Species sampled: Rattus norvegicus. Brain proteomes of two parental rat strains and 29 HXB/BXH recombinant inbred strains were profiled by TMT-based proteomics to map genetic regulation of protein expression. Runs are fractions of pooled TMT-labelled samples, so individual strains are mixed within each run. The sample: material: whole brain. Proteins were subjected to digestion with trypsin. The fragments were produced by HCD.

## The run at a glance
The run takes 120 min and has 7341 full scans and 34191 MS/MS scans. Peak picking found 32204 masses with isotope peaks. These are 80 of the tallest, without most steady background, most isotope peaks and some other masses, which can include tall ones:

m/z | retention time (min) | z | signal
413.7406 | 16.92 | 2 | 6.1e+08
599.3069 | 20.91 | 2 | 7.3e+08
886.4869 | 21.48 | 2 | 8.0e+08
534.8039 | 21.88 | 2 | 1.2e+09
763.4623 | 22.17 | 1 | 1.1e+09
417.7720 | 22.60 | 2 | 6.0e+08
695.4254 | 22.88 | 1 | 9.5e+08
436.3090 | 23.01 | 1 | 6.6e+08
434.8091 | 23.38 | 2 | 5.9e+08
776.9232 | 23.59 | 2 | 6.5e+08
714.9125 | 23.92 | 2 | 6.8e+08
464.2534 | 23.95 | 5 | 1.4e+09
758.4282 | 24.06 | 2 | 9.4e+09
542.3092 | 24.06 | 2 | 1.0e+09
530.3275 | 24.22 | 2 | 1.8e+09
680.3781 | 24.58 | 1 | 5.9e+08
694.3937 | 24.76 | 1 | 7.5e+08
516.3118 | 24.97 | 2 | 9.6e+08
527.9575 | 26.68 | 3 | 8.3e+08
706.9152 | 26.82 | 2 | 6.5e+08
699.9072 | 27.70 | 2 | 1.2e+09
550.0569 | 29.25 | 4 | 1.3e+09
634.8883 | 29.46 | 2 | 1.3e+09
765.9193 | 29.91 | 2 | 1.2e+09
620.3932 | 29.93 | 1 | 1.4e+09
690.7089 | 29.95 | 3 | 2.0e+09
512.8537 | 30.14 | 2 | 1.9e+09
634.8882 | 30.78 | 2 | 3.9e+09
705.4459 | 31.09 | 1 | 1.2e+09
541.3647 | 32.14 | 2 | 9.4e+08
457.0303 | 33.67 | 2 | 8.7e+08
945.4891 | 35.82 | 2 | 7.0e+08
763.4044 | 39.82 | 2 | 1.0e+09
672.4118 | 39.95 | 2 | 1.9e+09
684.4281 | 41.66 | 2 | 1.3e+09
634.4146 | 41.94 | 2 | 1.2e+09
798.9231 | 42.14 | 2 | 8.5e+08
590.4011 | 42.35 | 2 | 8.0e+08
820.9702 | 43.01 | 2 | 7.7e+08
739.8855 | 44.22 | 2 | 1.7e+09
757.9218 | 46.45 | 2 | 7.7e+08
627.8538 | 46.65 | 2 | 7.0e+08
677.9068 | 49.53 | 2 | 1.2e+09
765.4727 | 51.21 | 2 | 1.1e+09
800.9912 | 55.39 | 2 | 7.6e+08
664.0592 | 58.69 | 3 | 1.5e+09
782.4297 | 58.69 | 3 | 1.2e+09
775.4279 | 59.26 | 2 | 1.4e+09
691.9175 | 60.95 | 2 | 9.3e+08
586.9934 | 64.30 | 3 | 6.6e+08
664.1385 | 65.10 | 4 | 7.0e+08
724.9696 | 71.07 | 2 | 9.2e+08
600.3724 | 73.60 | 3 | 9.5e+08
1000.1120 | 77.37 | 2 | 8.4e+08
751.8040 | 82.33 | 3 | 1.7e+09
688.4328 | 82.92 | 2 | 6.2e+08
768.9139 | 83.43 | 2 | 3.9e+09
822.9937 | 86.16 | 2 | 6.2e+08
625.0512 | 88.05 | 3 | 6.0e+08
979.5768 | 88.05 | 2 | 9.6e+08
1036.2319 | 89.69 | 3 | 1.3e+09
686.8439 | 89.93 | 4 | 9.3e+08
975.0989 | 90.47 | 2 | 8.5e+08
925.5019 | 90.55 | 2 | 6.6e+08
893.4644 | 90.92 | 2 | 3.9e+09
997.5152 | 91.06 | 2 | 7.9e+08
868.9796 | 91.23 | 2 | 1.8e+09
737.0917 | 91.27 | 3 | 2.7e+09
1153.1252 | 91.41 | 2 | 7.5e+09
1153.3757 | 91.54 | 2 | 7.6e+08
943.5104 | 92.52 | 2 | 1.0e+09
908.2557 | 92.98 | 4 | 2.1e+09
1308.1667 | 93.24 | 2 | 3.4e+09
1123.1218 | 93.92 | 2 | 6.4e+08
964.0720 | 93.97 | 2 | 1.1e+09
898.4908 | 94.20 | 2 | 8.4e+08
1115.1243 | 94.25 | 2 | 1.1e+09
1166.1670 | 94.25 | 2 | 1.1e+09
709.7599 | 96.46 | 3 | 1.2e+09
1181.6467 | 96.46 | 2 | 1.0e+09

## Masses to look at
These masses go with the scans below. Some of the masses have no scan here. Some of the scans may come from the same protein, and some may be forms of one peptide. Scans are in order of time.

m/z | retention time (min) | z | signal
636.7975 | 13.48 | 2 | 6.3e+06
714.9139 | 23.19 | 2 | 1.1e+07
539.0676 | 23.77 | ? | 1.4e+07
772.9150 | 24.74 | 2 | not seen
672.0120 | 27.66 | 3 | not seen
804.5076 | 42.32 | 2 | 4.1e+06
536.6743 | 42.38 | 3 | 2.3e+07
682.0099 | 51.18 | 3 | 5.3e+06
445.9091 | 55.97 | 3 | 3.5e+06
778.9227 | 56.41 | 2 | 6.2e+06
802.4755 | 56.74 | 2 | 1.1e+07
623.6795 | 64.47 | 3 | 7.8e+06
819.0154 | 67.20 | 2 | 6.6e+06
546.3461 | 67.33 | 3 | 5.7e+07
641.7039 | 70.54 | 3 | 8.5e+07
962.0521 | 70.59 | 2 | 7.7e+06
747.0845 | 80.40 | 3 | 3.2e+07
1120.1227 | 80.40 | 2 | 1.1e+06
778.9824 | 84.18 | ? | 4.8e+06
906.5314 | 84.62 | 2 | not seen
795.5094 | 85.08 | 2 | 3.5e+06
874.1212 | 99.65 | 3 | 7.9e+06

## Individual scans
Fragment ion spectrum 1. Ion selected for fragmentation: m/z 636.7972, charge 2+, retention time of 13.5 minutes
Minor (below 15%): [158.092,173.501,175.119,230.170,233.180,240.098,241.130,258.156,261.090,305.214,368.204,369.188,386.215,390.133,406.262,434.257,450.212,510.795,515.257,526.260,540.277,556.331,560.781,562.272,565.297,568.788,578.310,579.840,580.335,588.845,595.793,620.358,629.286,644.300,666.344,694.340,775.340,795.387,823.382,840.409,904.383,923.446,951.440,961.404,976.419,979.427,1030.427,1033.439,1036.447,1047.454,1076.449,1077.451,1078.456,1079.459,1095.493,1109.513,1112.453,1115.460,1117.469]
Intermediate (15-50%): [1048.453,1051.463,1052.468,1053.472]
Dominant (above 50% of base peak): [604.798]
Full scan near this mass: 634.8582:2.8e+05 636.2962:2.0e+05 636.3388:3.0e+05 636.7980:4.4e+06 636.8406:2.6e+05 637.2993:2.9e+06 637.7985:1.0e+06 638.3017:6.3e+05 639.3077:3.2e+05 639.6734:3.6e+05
Fragment assignments: 158.092 [y1-NH3], 175.119 [y1], 258.156 [y2-CH4SO], 305.214 [tag ion], 386.215 [y3-CH4SO], 406.262 [a1], 434.257 [b1], 450.212 [y3], 515.257 [y4-CH4SO], 565.297 [b2], 604.798 [parent-CH4SO++], 644.300 [y5-CH4SO], 666.344 [a3], 694.340 [b3], 775.340 [y6-CH4SO], 795.387 [a4], 823.382 [b4], 923.446 [a5], 951.440 [b5]
Ranking:
1) [TMTpro]-EMEEQM[Oxidation]R (99%)
Protein: Splicing factor proline and glutamine rich (Sfpq, A0ABZ3NND6)

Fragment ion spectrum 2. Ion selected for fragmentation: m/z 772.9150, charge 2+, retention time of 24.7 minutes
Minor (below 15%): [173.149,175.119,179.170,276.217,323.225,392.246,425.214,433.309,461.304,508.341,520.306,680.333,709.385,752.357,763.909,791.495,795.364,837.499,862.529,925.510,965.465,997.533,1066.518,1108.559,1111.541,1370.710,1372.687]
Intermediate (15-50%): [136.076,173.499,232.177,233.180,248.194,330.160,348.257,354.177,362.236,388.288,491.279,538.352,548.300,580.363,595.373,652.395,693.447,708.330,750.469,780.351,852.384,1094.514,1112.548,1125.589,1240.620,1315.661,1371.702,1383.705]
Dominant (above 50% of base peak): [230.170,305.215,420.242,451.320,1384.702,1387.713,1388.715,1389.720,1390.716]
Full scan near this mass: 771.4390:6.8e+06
Fragment assignments: 305.215 [tag ion], 392.246 [a1], 420.242 [b1], 433.309 [y1-H2O], 451.320 [y1], 520.306 [a2], 548.300 [b2], 580.363 [y2], 680.333 [a3], 693.447 [y3], 708.330 [b3], 750.469 [y4], 763.909 [parent-H2O++], 795.364 [b4], 837.499 [y5], 852.384 [b5], 965.465 [b6], 997.533 [y6], 1066.518 [a7], 1094.514 [b7], 1108.559 [y7-NH3], 1125.589 [y7]
Ranking:
1) [TMTpro]-DQC[Carbamidomethyl]SGLEK[TMTpro] (99%)
Protein: RUN and FYVE domain-containing protein 1 (Rufy1, F1LR42)

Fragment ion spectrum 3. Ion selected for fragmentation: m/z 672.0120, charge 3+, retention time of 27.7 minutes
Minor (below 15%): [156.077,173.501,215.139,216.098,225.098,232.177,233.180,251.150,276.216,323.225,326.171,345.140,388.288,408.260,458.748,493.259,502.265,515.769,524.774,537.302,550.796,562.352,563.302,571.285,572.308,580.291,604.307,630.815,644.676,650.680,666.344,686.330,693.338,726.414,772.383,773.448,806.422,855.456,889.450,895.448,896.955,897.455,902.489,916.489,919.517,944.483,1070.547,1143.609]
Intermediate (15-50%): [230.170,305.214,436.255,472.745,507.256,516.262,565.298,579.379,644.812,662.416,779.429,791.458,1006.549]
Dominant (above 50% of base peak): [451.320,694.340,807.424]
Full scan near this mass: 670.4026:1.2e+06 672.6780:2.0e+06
Fragment assignments: 216.098 [internal SQ], 225.098 [internal HS], 251.150 [internal LH], 305.214 [tag ion], 345.140 [internal SQE], 408.260 [a1], 436.255 [b1], 451.320 [y1], 472.745 [b5++], 507.256 [b6-H2O++], 516.262 [b6++], 537.302 [a2], 562.352 [y2-NH3], 565.298 [b2], 571.285 [b7-H2O++], 572.308 [y7-CH4SO++], 579.379 [y2], 580.291 [b7++], 604.307 [y7++], 644.812 [b8++], 650.680 [parent-CH4SO+++], 662.416 [y3-CH4SO], 694.340 [b3], 726.414 [y3], 779.429 [a4], 791.458 [y4-CH4SO], 807.424 [b4], 855.456 [y4], 916.489 [a5], 919.517 [y5-CH4SO], 944.483 [b5], 1006.549 [y6-CH4SO], 1070.547 [y6], 1143.609 [y7-CH4SO]
Ranking:
1) [TMTpro]-MEELHSQEM[Oxidation]QK[TMTpro] (99%)
Protein: Splicing factor proline and glutamine rich (Sfpq, A0ABZ3NND6)

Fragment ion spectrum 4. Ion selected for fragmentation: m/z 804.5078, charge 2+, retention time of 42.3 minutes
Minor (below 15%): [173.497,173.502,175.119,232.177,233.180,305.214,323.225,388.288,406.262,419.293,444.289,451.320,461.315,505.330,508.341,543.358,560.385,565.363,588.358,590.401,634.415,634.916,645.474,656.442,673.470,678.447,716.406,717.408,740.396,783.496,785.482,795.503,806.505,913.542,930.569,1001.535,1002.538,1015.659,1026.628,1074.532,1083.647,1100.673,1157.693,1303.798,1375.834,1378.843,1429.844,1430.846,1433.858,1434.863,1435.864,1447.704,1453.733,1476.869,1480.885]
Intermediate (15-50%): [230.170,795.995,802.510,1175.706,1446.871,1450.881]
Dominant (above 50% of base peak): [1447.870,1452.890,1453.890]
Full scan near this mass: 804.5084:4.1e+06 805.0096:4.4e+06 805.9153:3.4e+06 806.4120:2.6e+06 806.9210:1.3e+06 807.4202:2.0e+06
Fragment assignments: 305.214 [tag ion], 451.320 [y1], 461.315 [b1], 508.341 [y2], 543.358 [b2-NH3], 560.385 [b2], 565.363 [y3], 645.474 [a3], 656.442 [b3-NH3], 673.470 [b3], 678.447 [y4], 785.482 [b4-NH3], 795.503 [parent-H2O++], 795.995 [parent-NH3++], 802.510 [b4], 806.505 [y5], 913.542 [b5-NH3], 930.569 [b5], 1026.628 [b6-NH3], 1083.647 [b7-NH3], 1100.673 [b7], 1157.693 [b8]
Ranking:
1) [TMTpro]-RVIEQLGGK[TMTpro] (99%)
Protein: V-type proton ATPase subunit H (Atp6v1h, A0A8I5ZWI2)

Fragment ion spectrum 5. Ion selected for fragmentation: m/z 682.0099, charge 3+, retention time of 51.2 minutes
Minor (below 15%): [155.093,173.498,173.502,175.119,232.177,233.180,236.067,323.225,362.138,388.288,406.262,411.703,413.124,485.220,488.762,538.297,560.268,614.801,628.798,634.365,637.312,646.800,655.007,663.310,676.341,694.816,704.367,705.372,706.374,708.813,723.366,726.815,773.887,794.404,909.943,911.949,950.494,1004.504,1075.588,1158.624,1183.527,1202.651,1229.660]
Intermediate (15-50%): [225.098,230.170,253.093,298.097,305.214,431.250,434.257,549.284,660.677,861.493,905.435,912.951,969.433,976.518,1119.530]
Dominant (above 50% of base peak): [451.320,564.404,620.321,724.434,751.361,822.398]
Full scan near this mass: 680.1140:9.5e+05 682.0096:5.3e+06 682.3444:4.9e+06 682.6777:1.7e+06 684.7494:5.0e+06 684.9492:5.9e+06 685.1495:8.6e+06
Fragment assignments: 225.098 [internal DH-CO], 253.093 [internal DH], 298.097 [internal HC[Carbamidomethyl]], 305.214 [tag ion], 362.138 [internal M[Oxidation]VD], 406.262 [a1], 413.124 [internal DHC[Carbamidomethyl]], 431.250 [y4++], 434.257 [b1], 451.320 [y1], 488.762 [y5++], 538.297 [y6++], 549.284 [b2], 564.404 [y2], 620.321 [b3], 660.677 [parent-CH4SO+++], 676.341 [parent-NH3+++], 723.366 [a4], 724.434 [y3], 751.361 [b4], 794.404 [a5], 822.398 [b5], 861.493 [y4], 905.435 [b6-CH4SO], 969.433 [b6], 976.518 [y5], 1004.504 [b7-CH4SO], 1075.588 [y6], 1119.530 [b8-CH4SO], 1158.624 [y7-CH4SO], 1183.527 [b8], 1229.660 [y8-CH4SO]
Ranking:
1) [TMTpro]-EDAMAM[Oxidation]VDHC[Carbamidomethyl]LK[TMTpro] (99%)
Protein: Matrin 3 (Matr3, A0ABK0M5H9)

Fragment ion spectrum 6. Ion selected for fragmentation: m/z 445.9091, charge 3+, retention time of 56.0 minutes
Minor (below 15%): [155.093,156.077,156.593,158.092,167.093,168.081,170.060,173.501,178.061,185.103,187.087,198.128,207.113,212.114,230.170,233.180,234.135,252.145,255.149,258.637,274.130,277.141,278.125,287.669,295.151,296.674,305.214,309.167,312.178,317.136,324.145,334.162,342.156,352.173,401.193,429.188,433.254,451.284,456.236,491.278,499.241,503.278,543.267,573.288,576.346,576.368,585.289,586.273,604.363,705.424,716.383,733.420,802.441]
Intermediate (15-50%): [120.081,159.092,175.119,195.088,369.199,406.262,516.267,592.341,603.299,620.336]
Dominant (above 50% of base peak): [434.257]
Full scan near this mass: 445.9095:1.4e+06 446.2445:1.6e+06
Fragment assignments: 120.081 [imm. F], 156.593 [y2++], 158.092 [y1-NH3], 159.092 [imm. W], 167.093 [internal GH-CO], 175.119 [y1], 185.103 [y3++], 195.088 [internal GH], 258.637 [y4++], 295.151 [y2-NH3], 305.214 [tag ion], 312.178 [y2], 342.156 [internal FGH], 352.173 [y3-NH3], 369.199 [y3], 406.262 [a1], 429.188 [internal SFGH], 434.257 [b1], 499.241 [y4-NH3], 516.267 [y4], 585.289 [y5-H2O], 586.273 [y5-NH3], 592.341 [a2], 603.299 [y5], 620.336 [b2], 705.424 [a3], 716.383 [y6], 733.420 [b3], 802.441 [b4-H2O]
Ranking:
1) [TMTpro]-EWLSFGHR (65%)
2) [TMTpro]-EWISFGHR (35%)
The I/L forms fit the peaks equally well.
Protein: SET binding factor 1 (Sbf1, M0RAP5)

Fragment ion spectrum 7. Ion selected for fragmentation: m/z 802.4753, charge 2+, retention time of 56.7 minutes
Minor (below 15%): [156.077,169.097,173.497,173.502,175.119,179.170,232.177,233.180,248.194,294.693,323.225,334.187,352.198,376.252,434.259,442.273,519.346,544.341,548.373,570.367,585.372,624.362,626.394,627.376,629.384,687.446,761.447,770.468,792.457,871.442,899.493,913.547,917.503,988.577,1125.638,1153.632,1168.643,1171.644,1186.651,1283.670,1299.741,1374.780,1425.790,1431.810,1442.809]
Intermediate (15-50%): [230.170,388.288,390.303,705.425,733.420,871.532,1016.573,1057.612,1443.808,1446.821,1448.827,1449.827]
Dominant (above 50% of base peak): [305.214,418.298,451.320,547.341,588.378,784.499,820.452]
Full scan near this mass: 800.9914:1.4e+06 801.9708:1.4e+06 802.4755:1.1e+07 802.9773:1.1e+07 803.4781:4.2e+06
Fragment assignments: 305.214 [tag ion], 334.187 [internal PVH], 390.303 [a1], 418.298 [b1], 451.320 [y1], 519.346 [a2], 547.341 [b2], 570.367 [y2-H2O], 588.378 [y2], 687.446 [y3], 705.425 [a3], 733.420 [b3], 784.499 [y4], 792.457 [a4], 820.452 [b4], 871.532 [y5], 899.493 [b5-H2O], 917.503 [b5], 988.577 [a6], 1016.573 [b6], 1057.612 [y6], 1125.638 [a7], 1153.632 [b7], 1168.643 [y7-H2O], 1186.651 [y7]
Ranking:
1) [TMTpro]-LEWSPVHK[TMTpro] (99%)
Protein: V-type proton ATPase subunit H (Atp6v1h, A0A8I5ZWI2)

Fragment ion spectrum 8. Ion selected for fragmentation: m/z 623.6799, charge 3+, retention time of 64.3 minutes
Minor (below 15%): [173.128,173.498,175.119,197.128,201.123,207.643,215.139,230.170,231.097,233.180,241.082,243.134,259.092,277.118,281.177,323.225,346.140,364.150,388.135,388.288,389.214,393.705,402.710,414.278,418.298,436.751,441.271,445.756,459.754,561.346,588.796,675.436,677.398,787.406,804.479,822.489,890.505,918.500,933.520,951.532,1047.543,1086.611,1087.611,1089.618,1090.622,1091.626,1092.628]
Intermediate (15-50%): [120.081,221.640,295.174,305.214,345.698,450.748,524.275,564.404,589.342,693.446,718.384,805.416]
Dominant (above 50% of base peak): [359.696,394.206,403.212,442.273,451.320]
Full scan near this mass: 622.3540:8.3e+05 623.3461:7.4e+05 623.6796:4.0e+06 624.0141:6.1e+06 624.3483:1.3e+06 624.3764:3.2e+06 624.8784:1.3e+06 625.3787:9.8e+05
Fragment assignments: 120.081 [imm. F], 173.128 [internal SL-CO], 201.123 [internal SL], 215.139 [internal LE-CO], 221.640 [b1++], 231.097 [internal EE-CO], 241.082 [internal EE-H2O], 243.134 [internal LE], 259.092 [internal EE], 277.118 [internal FE], 295.174 [b2++], 305.214 [tag ion], 346.140 [internal FES-H2O], 359.696 [b3++], 364.150 [internal FES], 388.135 [internal EEE], 394.206 [b4-H2O++], 403.212 [b4++], 414.278 [a1], 442.273 [b1], 450.748 [b5-H2O++], 451.320 [y1], 459.754 [b5++], 524.275 [b6++], 561.346 [a2], 564.404 [y2], 588.796 [b7++], 589.342 [b2], 675.436 [y3-H2O], 693.446 [y3], 718.384 [b3], 787.406 [b4-H2O], 804.479 [y4-H2O], 805.416 [b4], 822.489 [y4], 890.505 [a5], 918.500 [b5], 933.520 [y5-H2O], 951.532 [y5], 1047.543 [b6]
Ranking:
1) [TMTpro]-HFESLEEELK[TMTpro] (99%)
Protein: Leucine zipper protein 1 (Luzp1, Q9ESV1)

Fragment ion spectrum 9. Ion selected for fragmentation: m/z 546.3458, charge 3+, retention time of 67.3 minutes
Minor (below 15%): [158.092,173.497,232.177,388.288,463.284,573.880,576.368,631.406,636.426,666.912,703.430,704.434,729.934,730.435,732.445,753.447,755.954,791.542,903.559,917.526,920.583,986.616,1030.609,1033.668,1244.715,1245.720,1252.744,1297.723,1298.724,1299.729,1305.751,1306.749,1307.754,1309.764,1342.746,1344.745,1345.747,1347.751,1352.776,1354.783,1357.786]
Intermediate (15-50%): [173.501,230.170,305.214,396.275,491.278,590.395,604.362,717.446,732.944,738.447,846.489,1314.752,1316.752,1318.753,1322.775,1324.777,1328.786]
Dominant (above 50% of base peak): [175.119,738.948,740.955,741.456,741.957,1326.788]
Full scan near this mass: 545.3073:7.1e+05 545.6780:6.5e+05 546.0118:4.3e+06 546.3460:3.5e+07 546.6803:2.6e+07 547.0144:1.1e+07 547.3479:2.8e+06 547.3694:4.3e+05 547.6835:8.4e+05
Fragment assignments: 158.092 [y1-NH3], 175.119 [y1], 305.214 [tag ion], 396.275 [y4++], 463.284 [a2], 491.278 [b2], 573.880 [y7++], 576.368 [a3], 590.395 [y2-NH3], 604.362 [b3], 717.446 [b4], 791.542 [y4], 846.489 [b5], 903.559 [y5-NH3], 917.526 [b6], 920.583 [y5], 1030.609 [b7], 1033.668 [y6]
Ranking:
1) [TMTpro]-GELLEAIK[TMTpro]R (99%)
Protein: Superoxide dismutase [Mn], mitochondrial (Sod2, P07895)

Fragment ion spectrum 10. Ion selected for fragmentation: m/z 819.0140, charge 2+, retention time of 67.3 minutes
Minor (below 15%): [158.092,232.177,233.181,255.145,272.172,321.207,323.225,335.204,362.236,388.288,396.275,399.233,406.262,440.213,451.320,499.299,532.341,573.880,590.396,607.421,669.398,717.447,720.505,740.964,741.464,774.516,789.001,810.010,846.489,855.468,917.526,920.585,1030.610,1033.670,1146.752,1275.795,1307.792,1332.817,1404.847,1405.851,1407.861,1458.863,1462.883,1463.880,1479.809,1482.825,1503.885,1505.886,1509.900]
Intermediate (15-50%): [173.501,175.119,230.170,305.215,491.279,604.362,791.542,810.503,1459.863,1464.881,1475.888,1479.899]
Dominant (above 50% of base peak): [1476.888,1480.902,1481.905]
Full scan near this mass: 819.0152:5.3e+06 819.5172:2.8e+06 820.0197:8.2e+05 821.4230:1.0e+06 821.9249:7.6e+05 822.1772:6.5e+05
The same neutral mass as scan 9, at another charge and at about the same time. The peaks in common include that scan's b6, b7, y1, y4, y4++, y5, y6 and y7++.
Fragment assignments: 158.092 [y1-NH3], 175.119 [y1], 305.215 [tag ion], 362.236 [b1], 396.275 [y4++], 491.279 [b2], 573.880 [y7++], 590.396 [y2-NH3], 604.362 [b3], 607.421 [y2], 717.447 [b4], 720.505 [y3], 774.516 [y4-NH3], 791.542 [y4], 810.010 [parent-H2O++], 810.503 [parent-NH3++], 846.489 [b5], 917.526 [b6], 920.585 [y5], 1030.610 [b7], 1033.670 [y6], 1146.752 [y7], 1275.795 [y8]
Ranking:
1) [TMTpro]-GELLEAIK[TMTpro]R (99%)
Protein: Superoxide dismutase [Mn], mitochondrial (Sod2, P07895)

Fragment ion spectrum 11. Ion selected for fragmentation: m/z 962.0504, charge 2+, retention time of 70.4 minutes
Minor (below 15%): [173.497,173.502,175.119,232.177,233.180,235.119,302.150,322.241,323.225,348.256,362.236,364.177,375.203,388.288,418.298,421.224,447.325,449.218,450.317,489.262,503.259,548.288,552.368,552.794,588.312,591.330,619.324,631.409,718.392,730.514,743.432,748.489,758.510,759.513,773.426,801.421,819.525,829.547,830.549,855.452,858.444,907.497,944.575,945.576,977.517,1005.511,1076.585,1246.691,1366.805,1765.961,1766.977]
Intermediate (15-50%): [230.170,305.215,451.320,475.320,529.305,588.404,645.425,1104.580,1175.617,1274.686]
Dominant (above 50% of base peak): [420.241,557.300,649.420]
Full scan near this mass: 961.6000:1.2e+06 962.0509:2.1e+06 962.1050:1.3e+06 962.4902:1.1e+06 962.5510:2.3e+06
Fragment assignments: 235.119 [internal HP], 302.150 [internal PFG], 305.215 [tag ion], 375.203 [internal GFVA], 420.241 [b1], 449.218 [internal PFGF], 451.320 [y1], 503.259 [b6++], 529.305 [a2], 548.288 [internal PFGFV], 552.368 [y2], 552.794 [b7++], 557.300 [b2], 588.312 [b8++], 619.324 [internal PFGFVA], 631.409 [y3-H2O], 649.420 [y3], 743.432 [y11-H2O++], 748.489 [y4], 773.426 [a4], 801.421 [b4], 819.525 [y5], 858.444 [b5], 977.517 [a6], 1005.511 [b6], 1076.585 [a7], 1104.580 [b7], 1175.617 [b8], 1246.691 [a9], 1274.686 [b9], 1366.805 [y10]
Ranking:
1) [TMTpro]-DHPFGFVAVPTK[TMTpro] (99%)
Protein: SUMO-conjugating enzyme UBC9 (Ube2i, P63281)

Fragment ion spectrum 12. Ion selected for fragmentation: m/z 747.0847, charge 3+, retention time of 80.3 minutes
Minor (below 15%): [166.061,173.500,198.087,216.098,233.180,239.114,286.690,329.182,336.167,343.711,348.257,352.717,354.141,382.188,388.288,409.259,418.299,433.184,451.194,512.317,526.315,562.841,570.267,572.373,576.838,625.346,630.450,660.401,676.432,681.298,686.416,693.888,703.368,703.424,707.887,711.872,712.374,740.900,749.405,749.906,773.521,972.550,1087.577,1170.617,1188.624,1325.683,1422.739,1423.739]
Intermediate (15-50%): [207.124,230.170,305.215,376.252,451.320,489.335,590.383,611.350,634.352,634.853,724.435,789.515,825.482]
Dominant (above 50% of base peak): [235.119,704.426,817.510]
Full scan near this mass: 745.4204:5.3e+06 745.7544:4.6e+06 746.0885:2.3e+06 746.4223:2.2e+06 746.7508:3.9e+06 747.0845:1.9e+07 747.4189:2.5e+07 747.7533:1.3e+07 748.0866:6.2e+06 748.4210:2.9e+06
Fragment assignments: 198.087 [internal TN-H2O], 207.124 [internal PH-CO], 216.098 [internal TN], 235.119 [internal PH], 239.114 [internal HT], 305.215 [tag ion], 329.182 [internal LTN], 336.167 [internal PHT], 348.257 [a1], 354.141 [internal HTD], 376.252 [b1], 451.194 [internal PHTD], 451.320 [y1], 489.335 [b2], 526.315 [b7++], 572.373 [b3-H2O], 576.838 [b8++], 590.383 [b3], 611.350 [y2], 625.346 [b9-H2O++], 634.352 [b9++], 634.853 [b9++ isotope], 676.432 [a4], 686.416 [b4-H2O], 704.426 [b4], 707.887 [b10++], 711.872 [y9++], 712.374 [y9++ isotope], 724.435 [y3], 749.405 [b11-H2O++], 749.906 [b11-H2O++ isotope], 789.515 [a5], 817.510 [b5], 825.482 [y4], 972.550 [y5], 1087.577 [y6], 1170.617 [y7-H2O], 1188.624 [y7], 1325.683 [y8], 1422.739 [y9], 1423.739 [y9 isotope]
Ranking:
1) [TMTpro]-ALTNLPHTDFTLC[Carbamidomethyl]K[TMTpro] (99%)
Protein: Eukaryotic translation initiation factor 3 subunit K (Eif3k, A0A8I6AIB7)

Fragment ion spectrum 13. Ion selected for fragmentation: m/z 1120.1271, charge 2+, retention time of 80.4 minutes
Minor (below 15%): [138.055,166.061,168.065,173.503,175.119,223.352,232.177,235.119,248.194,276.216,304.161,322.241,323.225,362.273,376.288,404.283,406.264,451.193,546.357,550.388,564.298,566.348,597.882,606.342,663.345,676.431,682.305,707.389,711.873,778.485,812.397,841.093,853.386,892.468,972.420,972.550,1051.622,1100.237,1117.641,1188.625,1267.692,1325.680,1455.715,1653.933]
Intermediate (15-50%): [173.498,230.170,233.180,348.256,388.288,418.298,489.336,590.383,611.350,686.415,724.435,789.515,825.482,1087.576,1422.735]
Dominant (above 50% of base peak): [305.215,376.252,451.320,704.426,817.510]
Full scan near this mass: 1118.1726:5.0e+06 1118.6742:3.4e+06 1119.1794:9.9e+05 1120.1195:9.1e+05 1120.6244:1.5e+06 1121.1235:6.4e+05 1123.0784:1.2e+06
The same neutral mass as scan 12, at another charge and at about the same time. Recurring here: scan 12's y3, y4, y5, y6, y7, y8, y9 and y9++.
Fragment assignments: 235.119 [internal PH], 305.215 [tag ion], 348.256 [a1], 376.252 [b1], 451.193 [internal PHTD], 451.320 [y1], 489.336 [b2], 590.383 [b3], 611.350 [y2], 663.345 [y8++], 676.431 [a4], 686.415 [b4-H2O], 704.426 [b4], 711.873 [y9++], 724.435 [y3], 789.515 [a5], 817.510 [b5], 825.482 [y4], 972.550 [y5], 1051.622 [b7], 1087.576 [y6], 1188.625 [y7], 1267.692 [b9], 1325.680 [y8], 1422.735 [y9]
Ranking:
1) [TMTpro]-ALTNLPHTDFTLC[Carbamidomethyl]K[TMTpro] (99%)
Protein: Eukaryotic translation initiation factor 3 subunit K (Eif3k, A0A8I6AIB7)

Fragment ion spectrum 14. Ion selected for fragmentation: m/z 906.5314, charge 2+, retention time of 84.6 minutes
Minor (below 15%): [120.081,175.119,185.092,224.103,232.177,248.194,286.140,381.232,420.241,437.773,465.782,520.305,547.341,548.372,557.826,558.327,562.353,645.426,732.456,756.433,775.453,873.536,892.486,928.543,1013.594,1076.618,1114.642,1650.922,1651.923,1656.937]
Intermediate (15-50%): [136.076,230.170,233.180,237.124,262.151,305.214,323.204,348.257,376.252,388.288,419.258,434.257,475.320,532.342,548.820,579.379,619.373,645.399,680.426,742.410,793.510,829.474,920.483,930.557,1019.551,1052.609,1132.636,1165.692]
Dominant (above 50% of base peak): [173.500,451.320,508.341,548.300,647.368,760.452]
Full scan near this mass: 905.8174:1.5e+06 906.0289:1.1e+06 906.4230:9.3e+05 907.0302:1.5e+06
Fragment assignments: 305.214 [tag ion], 419.258 [b1], 451.320 [y1], 520.305 [a2], 548.300 [b2], 562.353 [y2-NH3], 579.379 [y2], 619.373 [a3], 647.368 [b3], 680.426 [y3], 732.456 [a4], 760.452 [b4], 793.510 [y4], 892.486 [a5], 920.483 [b5], 1019.551 [b6], 1052.609 [y6], 1132.636 [b7], 1165.692 [y7]
Ranking:
1) [TMTpro]-NEVLC[Carbamidomethyl]VLTQK[TMTpro] (99%)
Protein: Gasdermin E (Gsdme, F1MAG0)

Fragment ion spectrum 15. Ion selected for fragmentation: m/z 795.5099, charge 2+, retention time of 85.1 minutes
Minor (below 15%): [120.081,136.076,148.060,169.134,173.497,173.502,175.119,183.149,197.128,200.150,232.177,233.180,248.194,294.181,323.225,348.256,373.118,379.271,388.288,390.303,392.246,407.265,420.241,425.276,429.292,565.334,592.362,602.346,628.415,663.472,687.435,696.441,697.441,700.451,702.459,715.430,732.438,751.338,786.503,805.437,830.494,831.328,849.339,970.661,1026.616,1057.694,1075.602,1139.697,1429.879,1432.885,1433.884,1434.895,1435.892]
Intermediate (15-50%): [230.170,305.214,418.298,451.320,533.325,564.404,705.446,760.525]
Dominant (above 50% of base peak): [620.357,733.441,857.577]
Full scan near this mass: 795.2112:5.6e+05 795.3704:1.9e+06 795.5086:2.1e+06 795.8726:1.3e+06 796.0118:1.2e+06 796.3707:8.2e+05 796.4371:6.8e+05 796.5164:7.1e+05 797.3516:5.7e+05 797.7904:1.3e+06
Fragment assignments: 169.134 [internal PV-CO], 197.128 [internal PV], 294.181 [internal PPV], 305.214 [tag ion], 390.303 [a1], 407.265 [internal LPPV], 418.298 [b1], 429.292 [y5++], 451.320 [y1], 533.325 [b2], 564.404 [y2], 592.362 [a3], 602.346 [b3-H2O], 620.357 [b3], 663.472 [y3], 705.446 [a4], 715.430 [b4-H2O], 733.441 [b4], 760.525 [y4], 786.503 [parent-H2O++], 830.494 [b5], 857.577 [y5], 970.661 [y6], 1026.616 [b7], 1057.694 [y7], 1139.697 [b8]
Ranking:
1) [TMTpro]-LDSLPPVIK[TMTpro] (99%)
Protein: Nucleoporin 37 (Nup37, A0A8I6GDJ4)

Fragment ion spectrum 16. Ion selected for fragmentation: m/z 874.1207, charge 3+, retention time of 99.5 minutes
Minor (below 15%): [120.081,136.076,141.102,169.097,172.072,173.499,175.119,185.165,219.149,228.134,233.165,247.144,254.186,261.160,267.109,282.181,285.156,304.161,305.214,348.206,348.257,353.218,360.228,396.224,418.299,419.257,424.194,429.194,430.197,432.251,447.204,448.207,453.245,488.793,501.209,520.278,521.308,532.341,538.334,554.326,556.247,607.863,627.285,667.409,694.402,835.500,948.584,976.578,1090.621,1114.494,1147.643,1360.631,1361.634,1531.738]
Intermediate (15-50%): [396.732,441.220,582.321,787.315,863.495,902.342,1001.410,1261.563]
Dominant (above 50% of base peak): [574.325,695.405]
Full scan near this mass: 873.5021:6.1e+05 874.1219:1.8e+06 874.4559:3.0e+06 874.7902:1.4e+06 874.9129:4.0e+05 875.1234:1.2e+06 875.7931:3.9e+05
Fragment assignments: 120.081 [imm. F], 136.076 [imm. Y], 141.102 [internal PA-CO], 169.097 [internal PA], 172.072 [internal NG], 175.119 [y1], 219.149 [internal VF-CO], 228.134 [internal IN], 233.165 [internal FL-CO], 247.144 [internal VF], 261.160 [internal FL], 267.109 [internal HE], 282.181 [internal LPA], 285.156 [internal ING], 304.161 [y2], 305.214 [tag ion], 360.228 [internal IVF], 396.224 [internal PAIN], 419.257 [b1], 424.194 [y3-NH3], 441.220 [y3], 453.245 [internal PAING], 501.209 [y8++], 554.326 [a2], 556.247 [y4], 582.321 [b2], 627.285 [y5], 667.409 [a3], 695.405 [b3], 787.315 [y6], 835.500 [a5], 863.495 [b5], 902.342 [y7], 948.584 [a6], 976.578 [b6], 1001.410 [y8], 1090.621 [b7], 1114.494 [y9], 1147.643 [b8], 1261.563 [y10], 1360.631 [y11], 1361.634 [y11 isotope]
Ranking:
1) [TMTpro]-NYLPAINGIVFLVDC[Carbamidomethyl]ADHER (99%)
Protein: Small COPII coat GTPase SAR1B (Sar1b, Q5HZY2)

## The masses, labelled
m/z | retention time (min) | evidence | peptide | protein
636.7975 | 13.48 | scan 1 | [TMTpro]-EMEEQM[Oxidation]R | Sfpq
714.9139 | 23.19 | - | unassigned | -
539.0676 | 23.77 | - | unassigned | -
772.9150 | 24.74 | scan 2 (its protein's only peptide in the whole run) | [TMTpro]-DQC[Carbamidomethyl]SGLEK[TMTpro] | Rufy1 (rests on one peptide)
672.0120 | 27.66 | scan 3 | [TMTpro]-MEELHSQEM[Oxidation]QK[TMTpro] | Sfpq
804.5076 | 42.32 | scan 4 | [TMTpro]-RVIEQLGGK[TMTpro] | Atp6v1h
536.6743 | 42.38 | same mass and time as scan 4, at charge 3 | [TMTpro]-RVIEQLGGK[TMTpro] | Atp6v1h
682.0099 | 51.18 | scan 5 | [TMTpro]-EDAMAM[Oxidation]VDHC[Carbamidomethyl]LK[TMTpro] | Matr3
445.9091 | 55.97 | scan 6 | [TMTpro]-EWLSFGHR (I or L uncertain) | Sbf1
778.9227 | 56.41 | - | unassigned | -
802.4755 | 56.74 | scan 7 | [TMTpro]-LEWSPVHK[TMTpro] | Atp6v1h
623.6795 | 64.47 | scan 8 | [TMTpro]-HFESLEEELK[TMTpro] | Luzp1
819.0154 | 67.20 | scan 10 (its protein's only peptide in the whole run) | [TMTpro]-GELLEAIK[TMTpro]R | Sod2 (rests on one peptide)
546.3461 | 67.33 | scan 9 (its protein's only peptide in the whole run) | [TMTpro]-GELLEAIK[TMTpro]R | Sod2 (rests on one peptide)
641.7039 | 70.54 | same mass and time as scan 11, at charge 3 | [TMTpro]-DHPFGFVAVPTK[TMTpro] | Ube2i
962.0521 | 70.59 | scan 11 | [TMTpro]-DHPFGFVAVPTK[TMTpro] | Ube2i
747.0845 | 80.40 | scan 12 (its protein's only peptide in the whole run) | [TMTpro]-ALTNLPHTDFTLC[Carbamidomethyl]K[TMTpro] | Eif3k (rests on one peptide)
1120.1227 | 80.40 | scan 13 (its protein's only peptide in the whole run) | [TMTpro]-ALTNLPHTDFTLC[Carbamidomethyl]K[TMTpro] | Eif3k (rests on one peptide)
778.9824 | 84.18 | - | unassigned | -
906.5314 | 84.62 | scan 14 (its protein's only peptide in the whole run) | [TMTpro]-NEVLC[Carbamidomethyl]VLTQK[TMTpro] | Gsdme (rests on one peptide)
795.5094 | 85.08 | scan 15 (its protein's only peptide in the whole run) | [TMTpro]-LDSLPPVIK[TMTpro] | Nup37 (rests on one peptide)
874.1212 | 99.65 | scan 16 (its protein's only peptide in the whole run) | [TMTpro]-NYLPAINGIVFLVDC[Carbamidomethyl]ADHER | Sar1b (rests on one peptide)

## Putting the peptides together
- Scans 1 and 3: 2 peptides of Splicing factor proline and glutamine rich (Sfpq, A0ABZ3NND6). These scans cover residues 562-572 and 597-603 of its 720 residues.
- Scans 4 and 7: 2 peptides of V-type proton ATPase subunit H (Atp6v1h, A0A8I5ZWI2). These scans cover residues 364-371 and 426-434 of its 491 residues.